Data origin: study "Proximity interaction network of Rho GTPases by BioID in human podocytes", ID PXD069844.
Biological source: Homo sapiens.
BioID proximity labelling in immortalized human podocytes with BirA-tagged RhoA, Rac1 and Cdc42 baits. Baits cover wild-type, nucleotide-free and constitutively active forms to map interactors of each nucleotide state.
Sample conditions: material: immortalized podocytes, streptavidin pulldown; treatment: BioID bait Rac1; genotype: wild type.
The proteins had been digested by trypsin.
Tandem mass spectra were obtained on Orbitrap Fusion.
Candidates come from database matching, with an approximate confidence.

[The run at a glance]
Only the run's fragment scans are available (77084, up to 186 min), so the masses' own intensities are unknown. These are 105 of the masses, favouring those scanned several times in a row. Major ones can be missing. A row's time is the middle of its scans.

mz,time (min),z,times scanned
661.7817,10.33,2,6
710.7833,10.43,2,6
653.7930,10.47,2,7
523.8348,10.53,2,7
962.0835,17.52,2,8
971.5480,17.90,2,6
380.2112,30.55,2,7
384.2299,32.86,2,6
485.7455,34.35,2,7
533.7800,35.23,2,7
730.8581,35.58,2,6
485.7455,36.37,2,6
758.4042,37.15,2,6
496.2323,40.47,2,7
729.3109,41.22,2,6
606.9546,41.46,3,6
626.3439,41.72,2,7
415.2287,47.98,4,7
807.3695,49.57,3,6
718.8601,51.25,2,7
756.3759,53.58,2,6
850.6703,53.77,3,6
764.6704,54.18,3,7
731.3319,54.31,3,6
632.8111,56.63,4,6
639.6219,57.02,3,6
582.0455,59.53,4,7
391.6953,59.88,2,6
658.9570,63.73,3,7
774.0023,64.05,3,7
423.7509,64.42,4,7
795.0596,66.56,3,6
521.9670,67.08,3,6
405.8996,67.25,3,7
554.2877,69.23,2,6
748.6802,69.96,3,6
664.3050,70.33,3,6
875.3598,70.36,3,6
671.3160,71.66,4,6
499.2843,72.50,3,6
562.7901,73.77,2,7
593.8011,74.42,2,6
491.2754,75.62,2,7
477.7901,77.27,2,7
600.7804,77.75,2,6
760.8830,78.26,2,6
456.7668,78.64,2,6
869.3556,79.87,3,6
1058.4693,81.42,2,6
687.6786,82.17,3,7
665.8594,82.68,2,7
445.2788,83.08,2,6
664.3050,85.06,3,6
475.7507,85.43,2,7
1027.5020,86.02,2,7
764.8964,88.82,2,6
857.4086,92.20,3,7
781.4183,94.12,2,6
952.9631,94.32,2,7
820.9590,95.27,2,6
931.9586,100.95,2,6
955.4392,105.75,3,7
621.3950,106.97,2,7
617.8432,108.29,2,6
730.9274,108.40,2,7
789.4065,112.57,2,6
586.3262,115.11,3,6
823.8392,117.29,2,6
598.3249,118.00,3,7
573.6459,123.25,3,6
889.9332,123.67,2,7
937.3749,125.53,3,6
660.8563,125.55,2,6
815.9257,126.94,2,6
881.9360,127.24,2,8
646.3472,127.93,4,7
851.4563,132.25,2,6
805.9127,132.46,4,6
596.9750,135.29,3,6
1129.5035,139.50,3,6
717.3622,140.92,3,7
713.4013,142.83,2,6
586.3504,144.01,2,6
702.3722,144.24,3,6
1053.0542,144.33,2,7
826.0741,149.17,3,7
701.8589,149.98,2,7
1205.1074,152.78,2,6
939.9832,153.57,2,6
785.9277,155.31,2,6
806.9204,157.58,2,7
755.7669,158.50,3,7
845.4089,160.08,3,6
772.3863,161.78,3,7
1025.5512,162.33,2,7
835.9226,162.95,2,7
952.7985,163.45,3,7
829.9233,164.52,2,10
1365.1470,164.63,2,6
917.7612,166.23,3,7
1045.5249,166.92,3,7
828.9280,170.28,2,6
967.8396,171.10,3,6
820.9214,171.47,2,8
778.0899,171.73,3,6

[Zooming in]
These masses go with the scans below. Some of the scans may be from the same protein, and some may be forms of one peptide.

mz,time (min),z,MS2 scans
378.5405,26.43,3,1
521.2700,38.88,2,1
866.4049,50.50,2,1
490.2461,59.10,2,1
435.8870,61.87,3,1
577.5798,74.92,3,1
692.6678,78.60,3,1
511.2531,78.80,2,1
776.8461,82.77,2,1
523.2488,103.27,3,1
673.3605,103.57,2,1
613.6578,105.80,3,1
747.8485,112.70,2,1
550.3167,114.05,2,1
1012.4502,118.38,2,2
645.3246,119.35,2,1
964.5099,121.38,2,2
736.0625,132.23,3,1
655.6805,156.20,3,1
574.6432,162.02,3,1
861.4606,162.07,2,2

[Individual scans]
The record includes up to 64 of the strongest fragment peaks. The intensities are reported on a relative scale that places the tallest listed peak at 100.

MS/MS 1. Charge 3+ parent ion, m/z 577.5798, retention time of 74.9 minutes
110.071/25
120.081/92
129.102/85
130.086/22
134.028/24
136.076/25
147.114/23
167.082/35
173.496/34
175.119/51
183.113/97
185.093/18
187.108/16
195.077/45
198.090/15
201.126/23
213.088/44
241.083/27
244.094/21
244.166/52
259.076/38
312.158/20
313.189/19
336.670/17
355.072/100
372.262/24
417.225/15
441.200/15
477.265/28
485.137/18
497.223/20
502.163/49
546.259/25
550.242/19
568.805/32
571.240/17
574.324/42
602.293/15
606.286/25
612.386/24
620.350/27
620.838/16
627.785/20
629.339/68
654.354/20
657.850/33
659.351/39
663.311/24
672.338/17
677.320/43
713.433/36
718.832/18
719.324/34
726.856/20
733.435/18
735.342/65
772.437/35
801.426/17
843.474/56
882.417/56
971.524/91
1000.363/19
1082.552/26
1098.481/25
Ranking:
#1 EM[+15.9949]QDLSEFC[+58.0055]SDKPK (0.99)
Protein: PAT complex subunit CCDC47 (CCDC47, Q96A33)
Fragment ions:
- y1, 147.114
- y2, 244.166
- y3, 372.262
- y5, 574.324
- y6, 735.342
- y7, 882.417
- y9, 1098.481
- y10^2, 606.286
- y1-H2O, 129.102
- y1-NH3, 130.086
- y8-H2O^2, 497.223
- y12-H2O^2, 718.832
- y12-NH3^2, 719.324
- b2-CH4SO, 213.088
- b2-H2O, 259.076
- b4-H2O, 502.163
- immonium F, 120.081

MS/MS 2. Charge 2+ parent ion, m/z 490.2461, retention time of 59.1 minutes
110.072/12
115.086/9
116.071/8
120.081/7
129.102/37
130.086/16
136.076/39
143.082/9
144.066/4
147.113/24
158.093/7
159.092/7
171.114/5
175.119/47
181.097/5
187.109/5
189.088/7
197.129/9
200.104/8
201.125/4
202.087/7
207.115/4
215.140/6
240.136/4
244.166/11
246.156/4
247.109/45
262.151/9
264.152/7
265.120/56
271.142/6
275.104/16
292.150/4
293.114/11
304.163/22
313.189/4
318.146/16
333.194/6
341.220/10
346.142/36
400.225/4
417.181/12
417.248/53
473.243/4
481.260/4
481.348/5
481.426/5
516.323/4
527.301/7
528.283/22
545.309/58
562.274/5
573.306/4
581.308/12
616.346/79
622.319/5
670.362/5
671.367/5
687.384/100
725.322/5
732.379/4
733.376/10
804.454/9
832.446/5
Ranking:
#1 EYAAQLER (0.99)
Protein: Coiled-coil and C2 domain-containing protein 1A (CC2D1A, Q6P1N0)
Fragment ions:
- y1, 175.119
- y2, 304.163
- y3, 417.248
- y4, 545.309
- y5, 616.346
- y6, 687.384
- b2, 293.114
- y1-NH3, 158.093
- y3-NH3, 400.225
- y4-H2O, 527.301
- y4-NH3, 528.283
- y4-H2O^2, 264.152
- y6-NH3, 670.362
- y7-H2O, 832.446
- b2-H2O, 275.104
- b3-H2O, 346.142
- b4-H2O, 417.181
- a2, 265.120
- internal-AA-CO, 115.086
- internal-AA, 143.082
- internal-AQ, 200.104
- internal-AAQ, 271.142
- internal-AQL, 313.189
- immonium Y, 136.076

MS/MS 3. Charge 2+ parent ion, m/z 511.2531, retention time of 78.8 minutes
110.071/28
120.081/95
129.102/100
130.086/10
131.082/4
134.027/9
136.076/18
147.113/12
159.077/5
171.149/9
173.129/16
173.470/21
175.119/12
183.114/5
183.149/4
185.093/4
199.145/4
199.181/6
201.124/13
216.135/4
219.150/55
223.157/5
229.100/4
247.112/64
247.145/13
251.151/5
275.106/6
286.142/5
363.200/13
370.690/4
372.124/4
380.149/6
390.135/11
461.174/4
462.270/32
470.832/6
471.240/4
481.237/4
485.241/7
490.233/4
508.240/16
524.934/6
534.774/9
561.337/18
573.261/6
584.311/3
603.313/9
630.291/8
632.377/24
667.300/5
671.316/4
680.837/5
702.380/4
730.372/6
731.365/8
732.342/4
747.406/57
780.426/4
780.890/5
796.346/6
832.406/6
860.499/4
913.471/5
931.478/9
Ranking:
#1 C[+58.0055]LDAVVSTR (0.99)
Protein: Cullin-associated NEDD8-dissociated protein 1 (CAND1, Q86VP6)
Fragment ions:
- y1, 175.119
- y3, 363.200
- y4, 462.270
- y5, 561.337
- y6, 632.377
- y7, 747.406
- y8, 860.499
- b2, 275.106
- b3, 390.135
- b4, 461.174
- y7-NH3, 730.372
- b3-H2O, 372.124
- a1, 134.027
- a2, 247.112
- internal-DAV, 286.142

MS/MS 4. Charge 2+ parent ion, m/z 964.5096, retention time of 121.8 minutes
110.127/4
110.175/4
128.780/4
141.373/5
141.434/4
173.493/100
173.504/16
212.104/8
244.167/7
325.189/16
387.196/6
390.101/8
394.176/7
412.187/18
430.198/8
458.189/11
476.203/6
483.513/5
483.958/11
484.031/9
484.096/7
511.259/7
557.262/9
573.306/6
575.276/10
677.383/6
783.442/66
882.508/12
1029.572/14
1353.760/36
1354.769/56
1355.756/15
Ranking: unknown

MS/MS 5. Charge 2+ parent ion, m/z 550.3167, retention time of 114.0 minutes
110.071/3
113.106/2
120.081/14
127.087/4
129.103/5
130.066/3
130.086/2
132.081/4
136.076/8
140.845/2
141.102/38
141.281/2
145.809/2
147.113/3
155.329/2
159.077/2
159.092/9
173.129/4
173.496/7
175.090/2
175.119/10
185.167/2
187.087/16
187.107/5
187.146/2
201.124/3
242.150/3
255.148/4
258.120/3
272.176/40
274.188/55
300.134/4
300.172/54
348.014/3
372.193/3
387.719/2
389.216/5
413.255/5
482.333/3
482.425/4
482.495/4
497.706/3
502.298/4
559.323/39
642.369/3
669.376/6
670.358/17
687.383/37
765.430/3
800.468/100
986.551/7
Ranking:
#1 LWLQGIDVR (0.99)
Protein: Receptor-type tyrosine-protein phosphatase mu (PTPRM, P28827)
Fragment ions:
- y1, 175.119
- y2, 274.188
- y3, 389.216
- y4, 502.298
- y5, 559.323
- y6, 687.383
- y7, 800.468
- y8, 986.551
- b2, 300.172
- b3, 413.255
- y3-NH3, 372.193
- y6-H2O, 669.376
- y6-NH3, 670.358
- a2, 272.176
- internal-LQ, 242.150
- immonium W, 159.092

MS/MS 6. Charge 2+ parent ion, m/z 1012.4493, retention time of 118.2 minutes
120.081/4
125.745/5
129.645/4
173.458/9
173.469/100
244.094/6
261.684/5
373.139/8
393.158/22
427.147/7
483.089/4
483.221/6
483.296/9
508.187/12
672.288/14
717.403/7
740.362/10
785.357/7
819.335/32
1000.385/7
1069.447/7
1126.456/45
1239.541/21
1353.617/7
Ranking:
#1 LDQEDALLGSYPVDDGC[+58.0055]R (0.90)
Protein: Tubulin-folding cofactor B (TBCB, Q99426)
Fragment ions:
- y3, 393.158
- y4, 508.187
- y7, 819.335
- y9, 1069.447
- y10, 1126.456
- y11, 1239.541
- b6, 672.288
- internal-DQ, 244.094
- internal-DQE, 373.139

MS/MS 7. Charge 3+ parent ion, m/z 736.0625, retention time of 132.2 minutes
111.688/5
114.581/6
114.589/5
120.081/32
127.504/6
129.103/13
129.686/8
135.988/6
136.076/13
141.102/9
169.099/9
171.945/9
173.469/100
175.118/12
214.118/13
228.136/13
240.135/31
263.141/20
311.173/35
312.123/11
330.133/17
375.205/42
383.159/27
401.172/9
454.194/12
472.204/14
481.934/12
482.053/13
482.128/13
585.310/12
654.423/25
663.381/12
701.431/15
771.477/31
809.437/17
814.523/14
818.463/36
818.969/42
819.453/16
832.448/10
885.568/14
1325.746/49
Ranking:
#1 EEAAAVPAAAPDDLALLK[+58.0055]NLR (0.35)
#2 another sequence or form (0.65)
Protein: Protein LYRIC (MTDH, Q86UE4), if the peptide is right
Fragment ions:
- y1, 175.118
- y5, 701.431
- y6, 814.523
- y7, 885.568
- y11, 1325.746
- y11^2, 663.381
- y15^2, 818.463
- b3, 330.133
- b4, 401.172
- b5, 472.204
- y15-H2O^2, 809.437
- b3-H2O, 312.123
- b4-H2O, 383.159
- b5-H2O, 454.194
- internal-AAA, 214.118
- internal-PAA, 240.135
- internal-PAAA, 311.173
- y15^2 iso1, 818.969

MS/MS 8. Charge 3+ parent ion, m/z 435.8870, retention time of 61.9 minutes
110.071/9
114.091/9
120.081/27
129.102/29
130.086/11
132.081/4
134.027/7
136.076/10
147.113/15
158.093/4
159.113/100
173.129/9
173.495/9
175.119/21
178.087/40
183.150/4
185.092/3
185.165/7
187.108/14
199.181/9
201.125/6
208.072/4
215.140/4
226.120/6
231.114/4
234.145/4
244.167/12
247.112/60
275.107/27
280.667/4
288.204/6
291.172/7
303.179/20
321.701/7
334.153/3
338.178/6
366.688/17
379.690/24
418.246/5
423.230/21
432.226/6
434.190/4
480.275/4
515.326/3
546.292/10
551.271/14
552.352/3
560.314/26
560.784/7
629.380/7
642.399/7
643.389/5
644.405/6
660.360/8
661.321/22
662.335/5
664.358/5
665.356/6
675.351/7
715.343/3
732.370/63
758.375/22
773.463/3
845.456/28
Ranking:
#1 SVC[+58.0055]LIGDKEQR (0.99)
Protein: SWI/SNF-related matrix-associated actin-dependent regulator of chromatin subfamily A member 5 (SMARCA5, O60264)
Fragment ions:
- y1, 175.119
- y2, 303.179
- y3, 432.226
- y4, 560.314
- y4^2, 280.667
- y5, 675.351
- y5^2, 338.178
- y6, 732.370
- y6^2, 366.688
- y7, 845.456
- y7^2, 423.230
- b2, 187.108
- y1-NH3, 158.093
- y6-NH3, 715.343
- y9-H2O^2, 551.271
- a2, 159.113
- internal-C[+58.0055]L-CO, 247.112
- internal-C[+58.0055]L, 275.107

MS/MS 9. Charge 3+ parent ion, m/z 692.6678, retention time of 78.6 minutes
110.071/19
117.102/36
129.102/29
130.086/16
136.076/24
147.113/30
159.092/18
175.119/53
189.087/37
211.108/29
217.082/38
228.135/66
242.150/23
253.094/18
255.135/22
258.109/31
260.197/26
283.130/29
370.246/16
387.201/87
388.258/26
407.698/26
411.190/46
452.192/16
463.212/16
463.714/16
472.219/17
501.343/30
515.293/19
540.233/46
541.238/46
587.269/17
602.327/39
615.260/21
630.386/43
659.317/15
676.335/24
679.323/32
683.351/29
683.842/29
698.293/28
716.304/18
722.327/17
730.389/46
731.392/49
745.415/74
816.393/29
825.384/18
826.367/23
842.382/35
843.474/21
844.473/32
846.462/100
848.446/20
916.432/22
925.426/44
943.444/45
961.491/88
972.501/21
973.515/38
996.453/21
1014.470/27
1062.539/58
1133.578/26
Ranking:
#1 VQAQHDYTATDTDELQLK (0.99)
Protein: Myc box-dependent-interacting protein 1 (BIN1, O00499)
Fragment ions:
- y1, 147.113
- y2, 260.197
- y3, 388.258
- y4, 501.343
- y5, 630.386
- y6, 745.415
- y7, 846.462
- y8, 961.491
- y9, 1062.539
- y10, 1133.578
- y14^2, 825.384
- b2, 228.135
- b6, 679.323
- b7, 842.382
- b8^2, 472.219
- b9, 1014.470
- y1-H2O, 129.102
- y1-NH3, 130.086
- y3-H2O, 370.246
- y14-H2O^2, 816.393
- y16-NH3^2, 916.432
- b2-NH3, 211.108
- b8-H2O, 925.426
- b8-H2O^2, 463.212
- b9-H2O, 996.453
- internal-TD-CO, 189.087
- internal-TD, 217.082
- internal-LQ, 242.150
- internal-HD, 253.094
- internal-AQHD, 452.192
- immonium H, 110.071
- immonium Y, 136.076
- b8-H2O^2 iso1, 463.714

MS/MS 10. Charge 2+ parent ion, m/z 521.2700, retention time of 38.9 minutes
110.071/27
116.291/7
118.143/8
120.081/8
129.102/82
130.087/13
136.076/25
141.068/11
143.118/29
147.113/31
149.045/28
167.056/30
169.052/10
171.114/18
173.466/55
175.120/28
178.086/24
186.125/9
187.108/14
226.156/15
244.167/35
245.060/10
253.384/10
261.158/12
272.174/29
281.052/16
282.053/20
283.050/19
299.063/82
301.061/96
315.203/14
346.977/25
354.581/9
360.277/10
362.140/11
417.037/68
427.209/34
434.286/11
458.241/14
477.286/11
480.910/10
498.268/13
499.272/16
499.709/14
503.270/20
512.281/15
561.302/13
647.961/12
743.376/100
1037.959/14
Ranking:
#1 AVQPTSGEPR (0.75)
#2 another sequence or form (0.25)
Protein: Talin-2 (TLN2, Q9Y4G6), if the peptide is right
Fragment ions:
- y1, 175.120
- y2, 272.174
- y4, 458.241
- y7, 743.376
- b2, 171.114
- y8-H2O^2, 427.209
- a2, 143.118

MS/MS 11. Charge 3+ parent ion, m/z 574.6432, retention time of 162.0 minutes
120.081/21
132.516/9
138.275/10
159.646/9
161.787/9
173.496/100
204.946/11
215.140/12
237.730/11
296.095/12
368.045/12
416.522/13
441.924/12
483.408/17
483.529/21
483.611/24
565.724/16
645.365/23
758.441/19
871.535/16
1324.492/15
Ranking:
#1 ITSC[+58.0055]IFQLLQEAGIK (0.90)
Protein: Bifunctional phosphoribosylaminoimidazole carboxylase/phosphoribosylaminoimidazole succinocarboxamide synthetase (PAICS, P22234)
Fragment ions:
- y6, 645.365
- y7, 758.441
- y8, 871.535
- b2, 215.140
- immonium F, 120.081

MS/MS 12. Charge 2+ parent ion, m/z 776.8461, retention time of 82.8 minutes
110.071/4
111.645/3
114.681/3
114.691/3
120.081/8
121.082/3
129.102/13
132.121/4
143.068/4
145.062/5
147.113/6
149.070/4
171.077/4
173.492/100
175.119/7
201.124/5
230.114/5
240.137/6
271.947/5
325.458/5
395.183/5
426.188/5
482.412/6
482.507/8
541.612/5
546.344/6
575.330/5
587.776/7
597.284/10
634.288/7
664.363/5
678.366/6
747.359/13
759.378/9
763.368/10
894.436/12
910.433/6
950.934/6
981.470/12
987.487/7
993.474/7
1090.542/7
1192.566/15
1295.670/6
Ranking:
#1 GSESPNSFLDQESR (0.99)
Protein: Connector enhancer of kinase suppressor of ras 3 (CNKSR3, Q6P9H4) (or a close relative)
Fragment ions:
- y1, 175.119
- y5, 634.288
- y6, 747.359
- y7, 894.436
- y8, 981.470
- y10, 1192.566
- b2, 145.062
- y10-H2O^2, 587.776
- immonium F, 120.081

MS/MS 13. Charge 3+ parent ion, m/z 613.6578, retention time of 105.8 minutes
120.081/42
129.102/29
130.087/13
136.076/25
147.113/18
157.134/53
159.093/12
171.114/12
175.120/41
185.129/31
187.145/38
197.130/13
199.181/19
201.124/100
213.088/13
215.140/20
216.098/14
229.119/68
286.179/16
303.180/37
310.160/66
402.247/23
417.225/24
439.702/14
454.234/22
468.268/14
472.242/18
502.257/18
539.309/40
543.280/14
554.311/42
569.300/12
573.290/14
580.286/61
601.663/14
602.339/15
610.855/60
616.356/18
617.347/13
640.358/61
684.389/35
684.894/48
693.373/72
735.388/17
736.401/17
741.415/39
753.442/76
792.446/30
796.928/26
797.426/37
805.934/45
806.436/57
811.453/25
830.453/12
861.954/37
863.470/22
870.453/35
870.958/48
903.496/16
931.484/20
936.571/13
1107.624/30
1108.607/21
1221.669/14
Ranking:
#1 VEENFLK[+226.0776]LTHVQR (0.90)
Protein: PAT complex subunit CCDC47 (CCDC47, Q96A33)
Fragment ions:
- y1, 175.120
- y2, 303.180
- y3, 402.247
- y4, 539.309
- y5, 640.358
- y6, 753.442
- y7, 1107.624
- y7^2, 554.311
- y8^2, 610.855
- y9^2, 684.389
- y10^2, 741.415
- y11^2, 805.934
- y12^2, 870.453
- b2, 229.119
- y8-NH3^2, 602.339
- y11-H2O^2, 796.928
- y11-NH3^2, 797.426
- a2, 201.124
- internal-LT-CO, 187.145
- internal-LT-H2O, 197.130
- internal-LT, 215.140
- internal-LK[+226.0776], 468.268
- immonium F, 120.081
- y9^2 iso1, 684.894
- y11^2 iso1, 806.436
- y12^2 iso1, 870.958

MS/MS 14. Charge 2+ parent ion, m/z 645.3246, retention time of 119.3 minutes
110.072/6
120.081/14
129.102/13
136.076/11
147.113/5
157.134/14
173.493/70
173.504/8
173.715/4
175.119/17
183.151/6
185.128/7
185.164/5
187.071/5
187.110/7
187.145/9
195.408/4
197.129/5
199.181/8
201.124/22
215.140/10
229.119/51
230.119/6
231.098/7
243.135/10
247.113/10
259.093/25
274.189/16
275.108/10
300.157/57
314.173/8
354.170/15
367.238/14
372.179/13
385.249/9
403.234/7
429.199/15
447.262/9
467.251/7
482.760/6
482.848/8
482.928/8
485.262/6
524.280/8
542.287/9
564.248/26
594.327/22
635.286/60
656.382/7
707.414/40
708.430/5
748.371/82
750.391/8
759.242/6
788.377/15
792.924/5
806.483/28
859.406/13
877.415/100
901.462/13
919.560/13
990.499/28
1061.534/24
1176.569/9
Ranking:
#1 LDALEIAC[+58.0055]EVR (0.99)
Protein: Coiled-coil and C2 domain-containing protein 1A (CC2D1A, Q6P1N0)
Fragment ions:
- y1, 175.119
- y2, 274.189
- y3, 403.234
- y4, 564.248
- y5, 635.286
- y6, 748.371
- y7, 877.415
- y8, 990.499
- y9, 1061.534
- y10, 1176.569
- b2, 229.119
- b3, 300.157
- b5, 542.287
- y7-H2O, 859.406
- b5-H2O, 524.280
- a2, 201.124
- internal-AL-CO, 157.134
- internal-AL, 185.128
- internal-DA, 187.071
- internal-LE-CO, 215.140
- internal-LE, 243.135
- internal-ALE, 314.173
- internal-DALE, 429.199

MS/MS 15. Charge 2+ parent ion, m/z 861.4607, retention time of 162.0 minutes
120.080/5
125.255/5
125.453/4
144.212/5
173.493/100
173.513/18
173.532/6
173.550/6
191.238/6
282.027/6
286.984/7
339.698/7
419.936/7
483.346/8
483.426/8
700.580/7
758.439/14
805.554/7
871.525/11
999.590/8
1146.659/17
Ranking:
#1 ITSC[+58.0055]IFQLLQEAGIK (0.90)
Protein: Bifunctional phosphoribosylaminoimidazole carboxylase/phosphoribosylaminoimidazole succinocarboxamide synthetase (PAICS, P22234)
Fragment ions:
- y7, 758.439
- y8, 871.525
- y9, 999.590
- y10, 1146.659
- immonium F, 120.080

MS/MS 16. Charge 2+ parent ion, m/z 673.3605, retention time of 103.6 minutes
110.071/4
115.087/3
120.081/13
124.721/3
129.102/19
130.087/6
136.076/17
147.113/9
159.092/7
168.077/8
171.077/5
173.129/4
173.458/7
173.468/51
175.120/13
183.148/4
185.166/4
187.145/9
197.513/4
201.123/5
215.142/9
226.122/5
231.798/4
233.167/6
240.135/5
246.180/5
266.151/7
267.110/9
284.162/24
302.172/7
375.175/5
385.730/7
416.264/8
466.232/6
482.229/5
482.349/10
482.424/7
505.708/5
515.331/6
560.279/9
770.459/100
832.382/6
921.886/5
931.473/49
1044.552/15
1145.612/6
Ranking:
#1 LSTLC[+58.0055]PSAVLQR (0.99)
Protein: Cullin-associated NEDD8-dissociated protein 1 (CAND1, Q86VP6)
Fragment ions:
- y1, 175.120
- y3, 416.264
- y4, 515.331
- y7, 770.459
- y7^2, 385.730
- y8, 931.473
- y8^2, 466.232
- y9, 1044.552
- y10, 1145.612
- b2, 201.123
- b3, 302.172
- b3-H2O, 284.162
- a2, 173.129
- internal-TL-CO, 187.145
- internal-TL, 215.142

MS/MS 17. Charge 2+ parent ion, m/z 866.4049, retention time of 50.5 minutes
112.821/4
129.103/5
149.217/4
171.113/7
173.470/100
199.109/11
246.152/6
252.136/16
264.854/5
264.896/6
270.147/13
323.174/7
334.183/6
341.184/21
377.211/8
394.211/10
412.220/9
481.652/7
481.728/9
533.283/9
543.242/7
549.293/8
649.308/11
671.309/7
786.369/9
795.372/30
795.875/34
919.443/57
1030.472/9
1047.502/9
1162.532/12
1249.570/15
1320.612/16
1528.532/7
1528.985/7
Ranking:
#1 AAPTAASDQPDSAATTEK (0.90)
Protein: Partner of Y14 and mago (PYM1, Q9BRP8)
Fragment ions:
- y3, 377.211
- y5, 549.293
- y9, 919.443
- y10, 1047.502
- y11, 1162.532
- y12, 1249.570
- y13, 1320.612
- y16^2, 795.372
- b4, 341.184
- b5, 412.220
- y1-H2O, 129.103
- y10-NH3, 1030.472
- y16-H2O^2, 786.369
- b4-H2O, 323.174
- b5-H2O, 394.211
- internal-PT-CO, 171.113
- internal-PT, 199.109
- internal-APT-H2O, 252.136
- internal-APT, 270.147
- internal-PTAASD, 543.242
- y16^2 iso1, 795.875

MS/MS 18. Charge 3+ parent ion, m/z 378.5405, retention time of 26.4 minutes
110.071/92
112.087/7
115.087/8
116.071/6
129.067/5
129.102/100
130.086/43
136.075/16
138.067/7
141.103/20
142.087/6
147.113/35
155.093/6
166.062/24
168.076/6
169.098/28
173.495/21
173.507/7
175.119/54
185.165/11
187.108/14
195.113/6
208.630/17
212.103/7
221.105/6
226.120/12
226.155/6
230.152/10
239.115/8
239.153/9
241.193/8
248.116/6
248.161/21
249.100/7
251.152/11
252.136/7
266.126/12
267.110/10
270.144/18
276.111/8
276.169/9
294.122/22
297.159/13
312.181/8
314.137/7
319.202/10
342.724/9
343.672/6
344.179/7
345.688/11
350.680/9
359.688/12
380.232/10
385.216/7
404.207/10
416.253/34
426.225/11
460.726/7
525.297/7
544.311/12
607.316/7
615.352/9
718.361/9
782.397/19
Ranking:
#1 [+27.9949]-HQKPAGAPATK (0.85)
#2 another sequence or form (0.15)
Protein: Signal recognition particle subunit SRP72 (SRP72, O76094)
Fragment ions:
- y1, 147.113
- y2, 248.161
- y3, 319.202
- y4, 416.253
- y4^2, 208.630
- y6, 544.311
- y7, 615.352
- b1, 166.062
- b2, 294.122
- b7, 718.361
- b7^2, 359.688
- y1-H2O, 129.102
- y1-NH3, 130.086
- y2-H2O, 230.152
- y2-NH3^2, 116.071
- b2-H2O, 276.111
- b3-H2O, 404.207
- b7-H2O^2, 350.680
- a1, 138.067
- a2, 266.126
- internal-AG, 129.067
- internal-PA-CO, 141.103
- internal-PA, 169.098
- internal-PAG, 226.120
- internal-KP, 226.155
- internal-PAT-H2O, 252.136
- internal-PAT, 270.144
- internal-PAGA, 297.159
- immonium H, 110.071

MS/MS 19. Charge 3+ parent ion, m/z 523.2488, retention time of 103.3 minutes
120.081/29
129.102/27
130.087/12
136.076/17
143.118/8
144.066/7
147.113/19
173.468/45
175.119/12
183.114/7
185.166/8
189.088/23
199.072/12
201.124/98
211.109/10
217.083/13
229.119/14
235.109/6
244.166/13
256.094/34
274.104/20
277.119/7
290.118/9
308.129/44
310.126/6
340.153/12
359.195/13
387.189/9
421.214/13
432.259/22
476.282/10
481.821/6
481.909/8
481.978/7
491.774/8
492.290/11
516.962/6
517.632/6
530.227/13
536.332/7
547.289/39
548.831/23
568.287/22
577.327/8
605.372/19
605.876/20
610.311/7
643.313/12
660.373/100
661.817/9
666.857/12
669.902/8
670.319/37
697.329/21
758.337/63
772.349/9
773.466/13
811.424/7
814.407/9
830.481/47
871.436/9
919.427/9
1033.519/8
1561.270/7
Ranking:
#1 DIEREDIEFIC[+58.0055]K (0.99)
Protein: T-complex protein 1 subunit delta (CCT4, P50991)
Fragment ions:
- y1, 147.113
- y2, 308.129
- y3, 421.214
- y3^2, 211.109
- y4, 568.287
- y5, 697.329
- y10^2, 670.319
- b2, 229.119
- b5, 643.313
- b6, 758.337
- y1-H2O, 129.102
- y1-NH3, 130.087
- y2-H2O, 290.118
- b3-H2O, 340.153
- a2, 201.124
- internal-ERED, 530.227
- immonium F, 120.081

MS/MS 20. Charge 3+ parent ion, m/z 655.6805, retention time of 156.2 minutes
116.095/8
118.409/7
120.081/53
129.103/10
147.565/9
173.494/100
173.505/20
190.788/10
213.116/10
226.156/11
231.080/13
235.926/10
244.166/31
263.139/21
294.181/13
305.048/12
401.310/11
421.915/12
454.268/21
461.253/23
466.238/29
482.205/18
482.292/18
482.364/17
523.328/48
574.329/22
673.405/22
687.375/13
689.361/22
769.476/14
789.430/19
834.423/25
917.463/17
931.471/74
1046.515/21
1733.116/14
Ranking:
#1 AFVQQLFSLPC[+58.0055]VISQAR (0.90)
Protein: Lysine-specific demethylase 5A (KDM5A, P29375)
Fragment ions:
- y4, 461.253
- y5, 574.329
- y6, 673.405
- y7, 834.423
- y8, 931.471
- y8^2, 466.238
- b6, 687.375
- immonium F, 120.081

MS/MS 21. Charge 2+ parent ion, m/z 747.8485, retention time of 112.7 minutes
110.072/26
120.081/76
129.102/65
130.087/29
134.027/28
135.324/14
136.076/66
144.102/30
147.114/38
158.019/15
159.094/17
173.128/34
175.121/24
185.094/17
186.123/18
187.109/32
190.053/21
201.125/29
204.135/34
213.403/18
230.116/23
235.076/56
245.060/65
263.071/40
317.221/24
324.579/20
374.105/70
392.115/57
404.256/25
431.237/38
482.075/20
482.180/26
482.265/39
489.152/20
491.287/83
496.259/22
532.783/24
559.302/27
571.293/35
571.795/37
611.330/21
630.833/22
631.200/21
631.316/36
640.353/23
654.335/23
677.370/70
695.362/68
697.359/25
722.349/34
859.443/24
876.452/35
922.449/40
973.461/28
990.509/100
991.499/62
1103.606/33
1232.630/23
Ranking:
#1 C[+58.0055]TELNQAWSSLGK (0.99)
Protein: Spectrin alpha chain, non-erythrocytic 1 (SPTAN1, Q13813)
Fragment ions:
- y1, 147.114
- y2, 204.135
- y3, 317.221
- y4, 404.256
- y5, 491.287
- y6, 677.370
- y8, 876.452
- y9, 990.509
- y10, 1103.606
- y11, 1232.630
- b2, 263.071
- b3, 392.115
- y1-H2O, 129.102
- y1-NH3, 130.087
- y2-H2O, 186.123
- y2-NH3, 187.109
- y8-NH3, 859.443
- b2-H2O, 245.060
- b3-H2O, 374.105
- a1, 134.027
- a2, 235.076
- internal-SL-CO, 173.128
- internal-SL, 201.125
- immonium W, 159.094

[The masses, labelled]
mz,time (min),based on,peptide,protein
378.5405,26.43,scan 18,[+27.9949]-HQKPAGAPATK,SRP72
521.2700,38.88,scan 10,AVQPTSGEPR (uncertain),"TLN2, if the peptide is right"
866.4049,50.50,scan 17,AAPTAASDQPDSAATTEK,PYM1
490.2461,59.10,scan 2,EYAAQLER,CC2D1A
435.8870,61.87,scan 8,SVC[+58.0055]LIGDKEQR,SMARCA5
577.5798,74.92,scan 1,EM[+15.9949]QDLSEFC[+58.0055]SDKPK,CCDC47
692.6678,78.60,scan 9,VQAQHDYTATDTDELQLK,BIN1
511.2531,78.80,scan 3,C[+58.0055]LDAVVSTR,CAND1
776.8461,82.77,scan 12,GSESPNSFLDQESR,CNKSR3 (or a close relative)
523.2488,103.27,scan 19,DIEREDIEFIC[+58.0055]K,CCT4
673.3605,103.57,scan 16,LSTLC[+58.0055]PSAVLQR,CAND1
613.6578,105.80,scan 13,VEENFLK[+226.0776]LTHVQR,CCDC47
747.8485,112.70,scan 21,C[+58.0055]TELNQAWSSLGK,SPTAN1
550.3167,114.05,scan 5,LWLQGIDVR,PTPRM
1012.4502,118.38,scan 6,LDQEDALLGSYPVDDGC[+58.0055]R,TBCB
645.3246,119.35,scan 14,LDALEIAC[+58.0055]EVR,CC2D1A
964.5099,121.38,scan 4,no label,-
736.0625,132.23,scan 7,EEAAAVPAAAPDDLALLK[+58.0055]NLR (only a guess),"MTDH, if the peptide is right"
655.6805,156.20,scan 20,AFVQQLFSLPC[+58.0055]VISQAR,KDM5A
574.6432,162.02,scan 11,ITSC[+58.0055]IFQLLQEAGIK,PAICS
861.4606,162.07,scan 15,ITSC[+58.0055]IFQLLQEAGIK,PAICS

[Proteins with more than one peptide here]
- Scans 1 and 13: 2 peptides of PAT complex subunit CCDC47 (CCDC47, Q96A33). These scans cover residues 275-288 and 413-425 of its 483 residues.
- Scans 2 and 14: 2 peptides of Coiled-coil and C2 domain-containing protein 1A (CC2D1A, Q6P1N0). These scans cover residues 758-768 and 904-911 of its 951 residues.
- Scans 3 and 16: 2 peptides of Cullin-associated NEDD8-dissociated protein 1 (CAND1, Q86VP6). These scans cover residues 356-364 and 1130-1141 of its 1230 residues.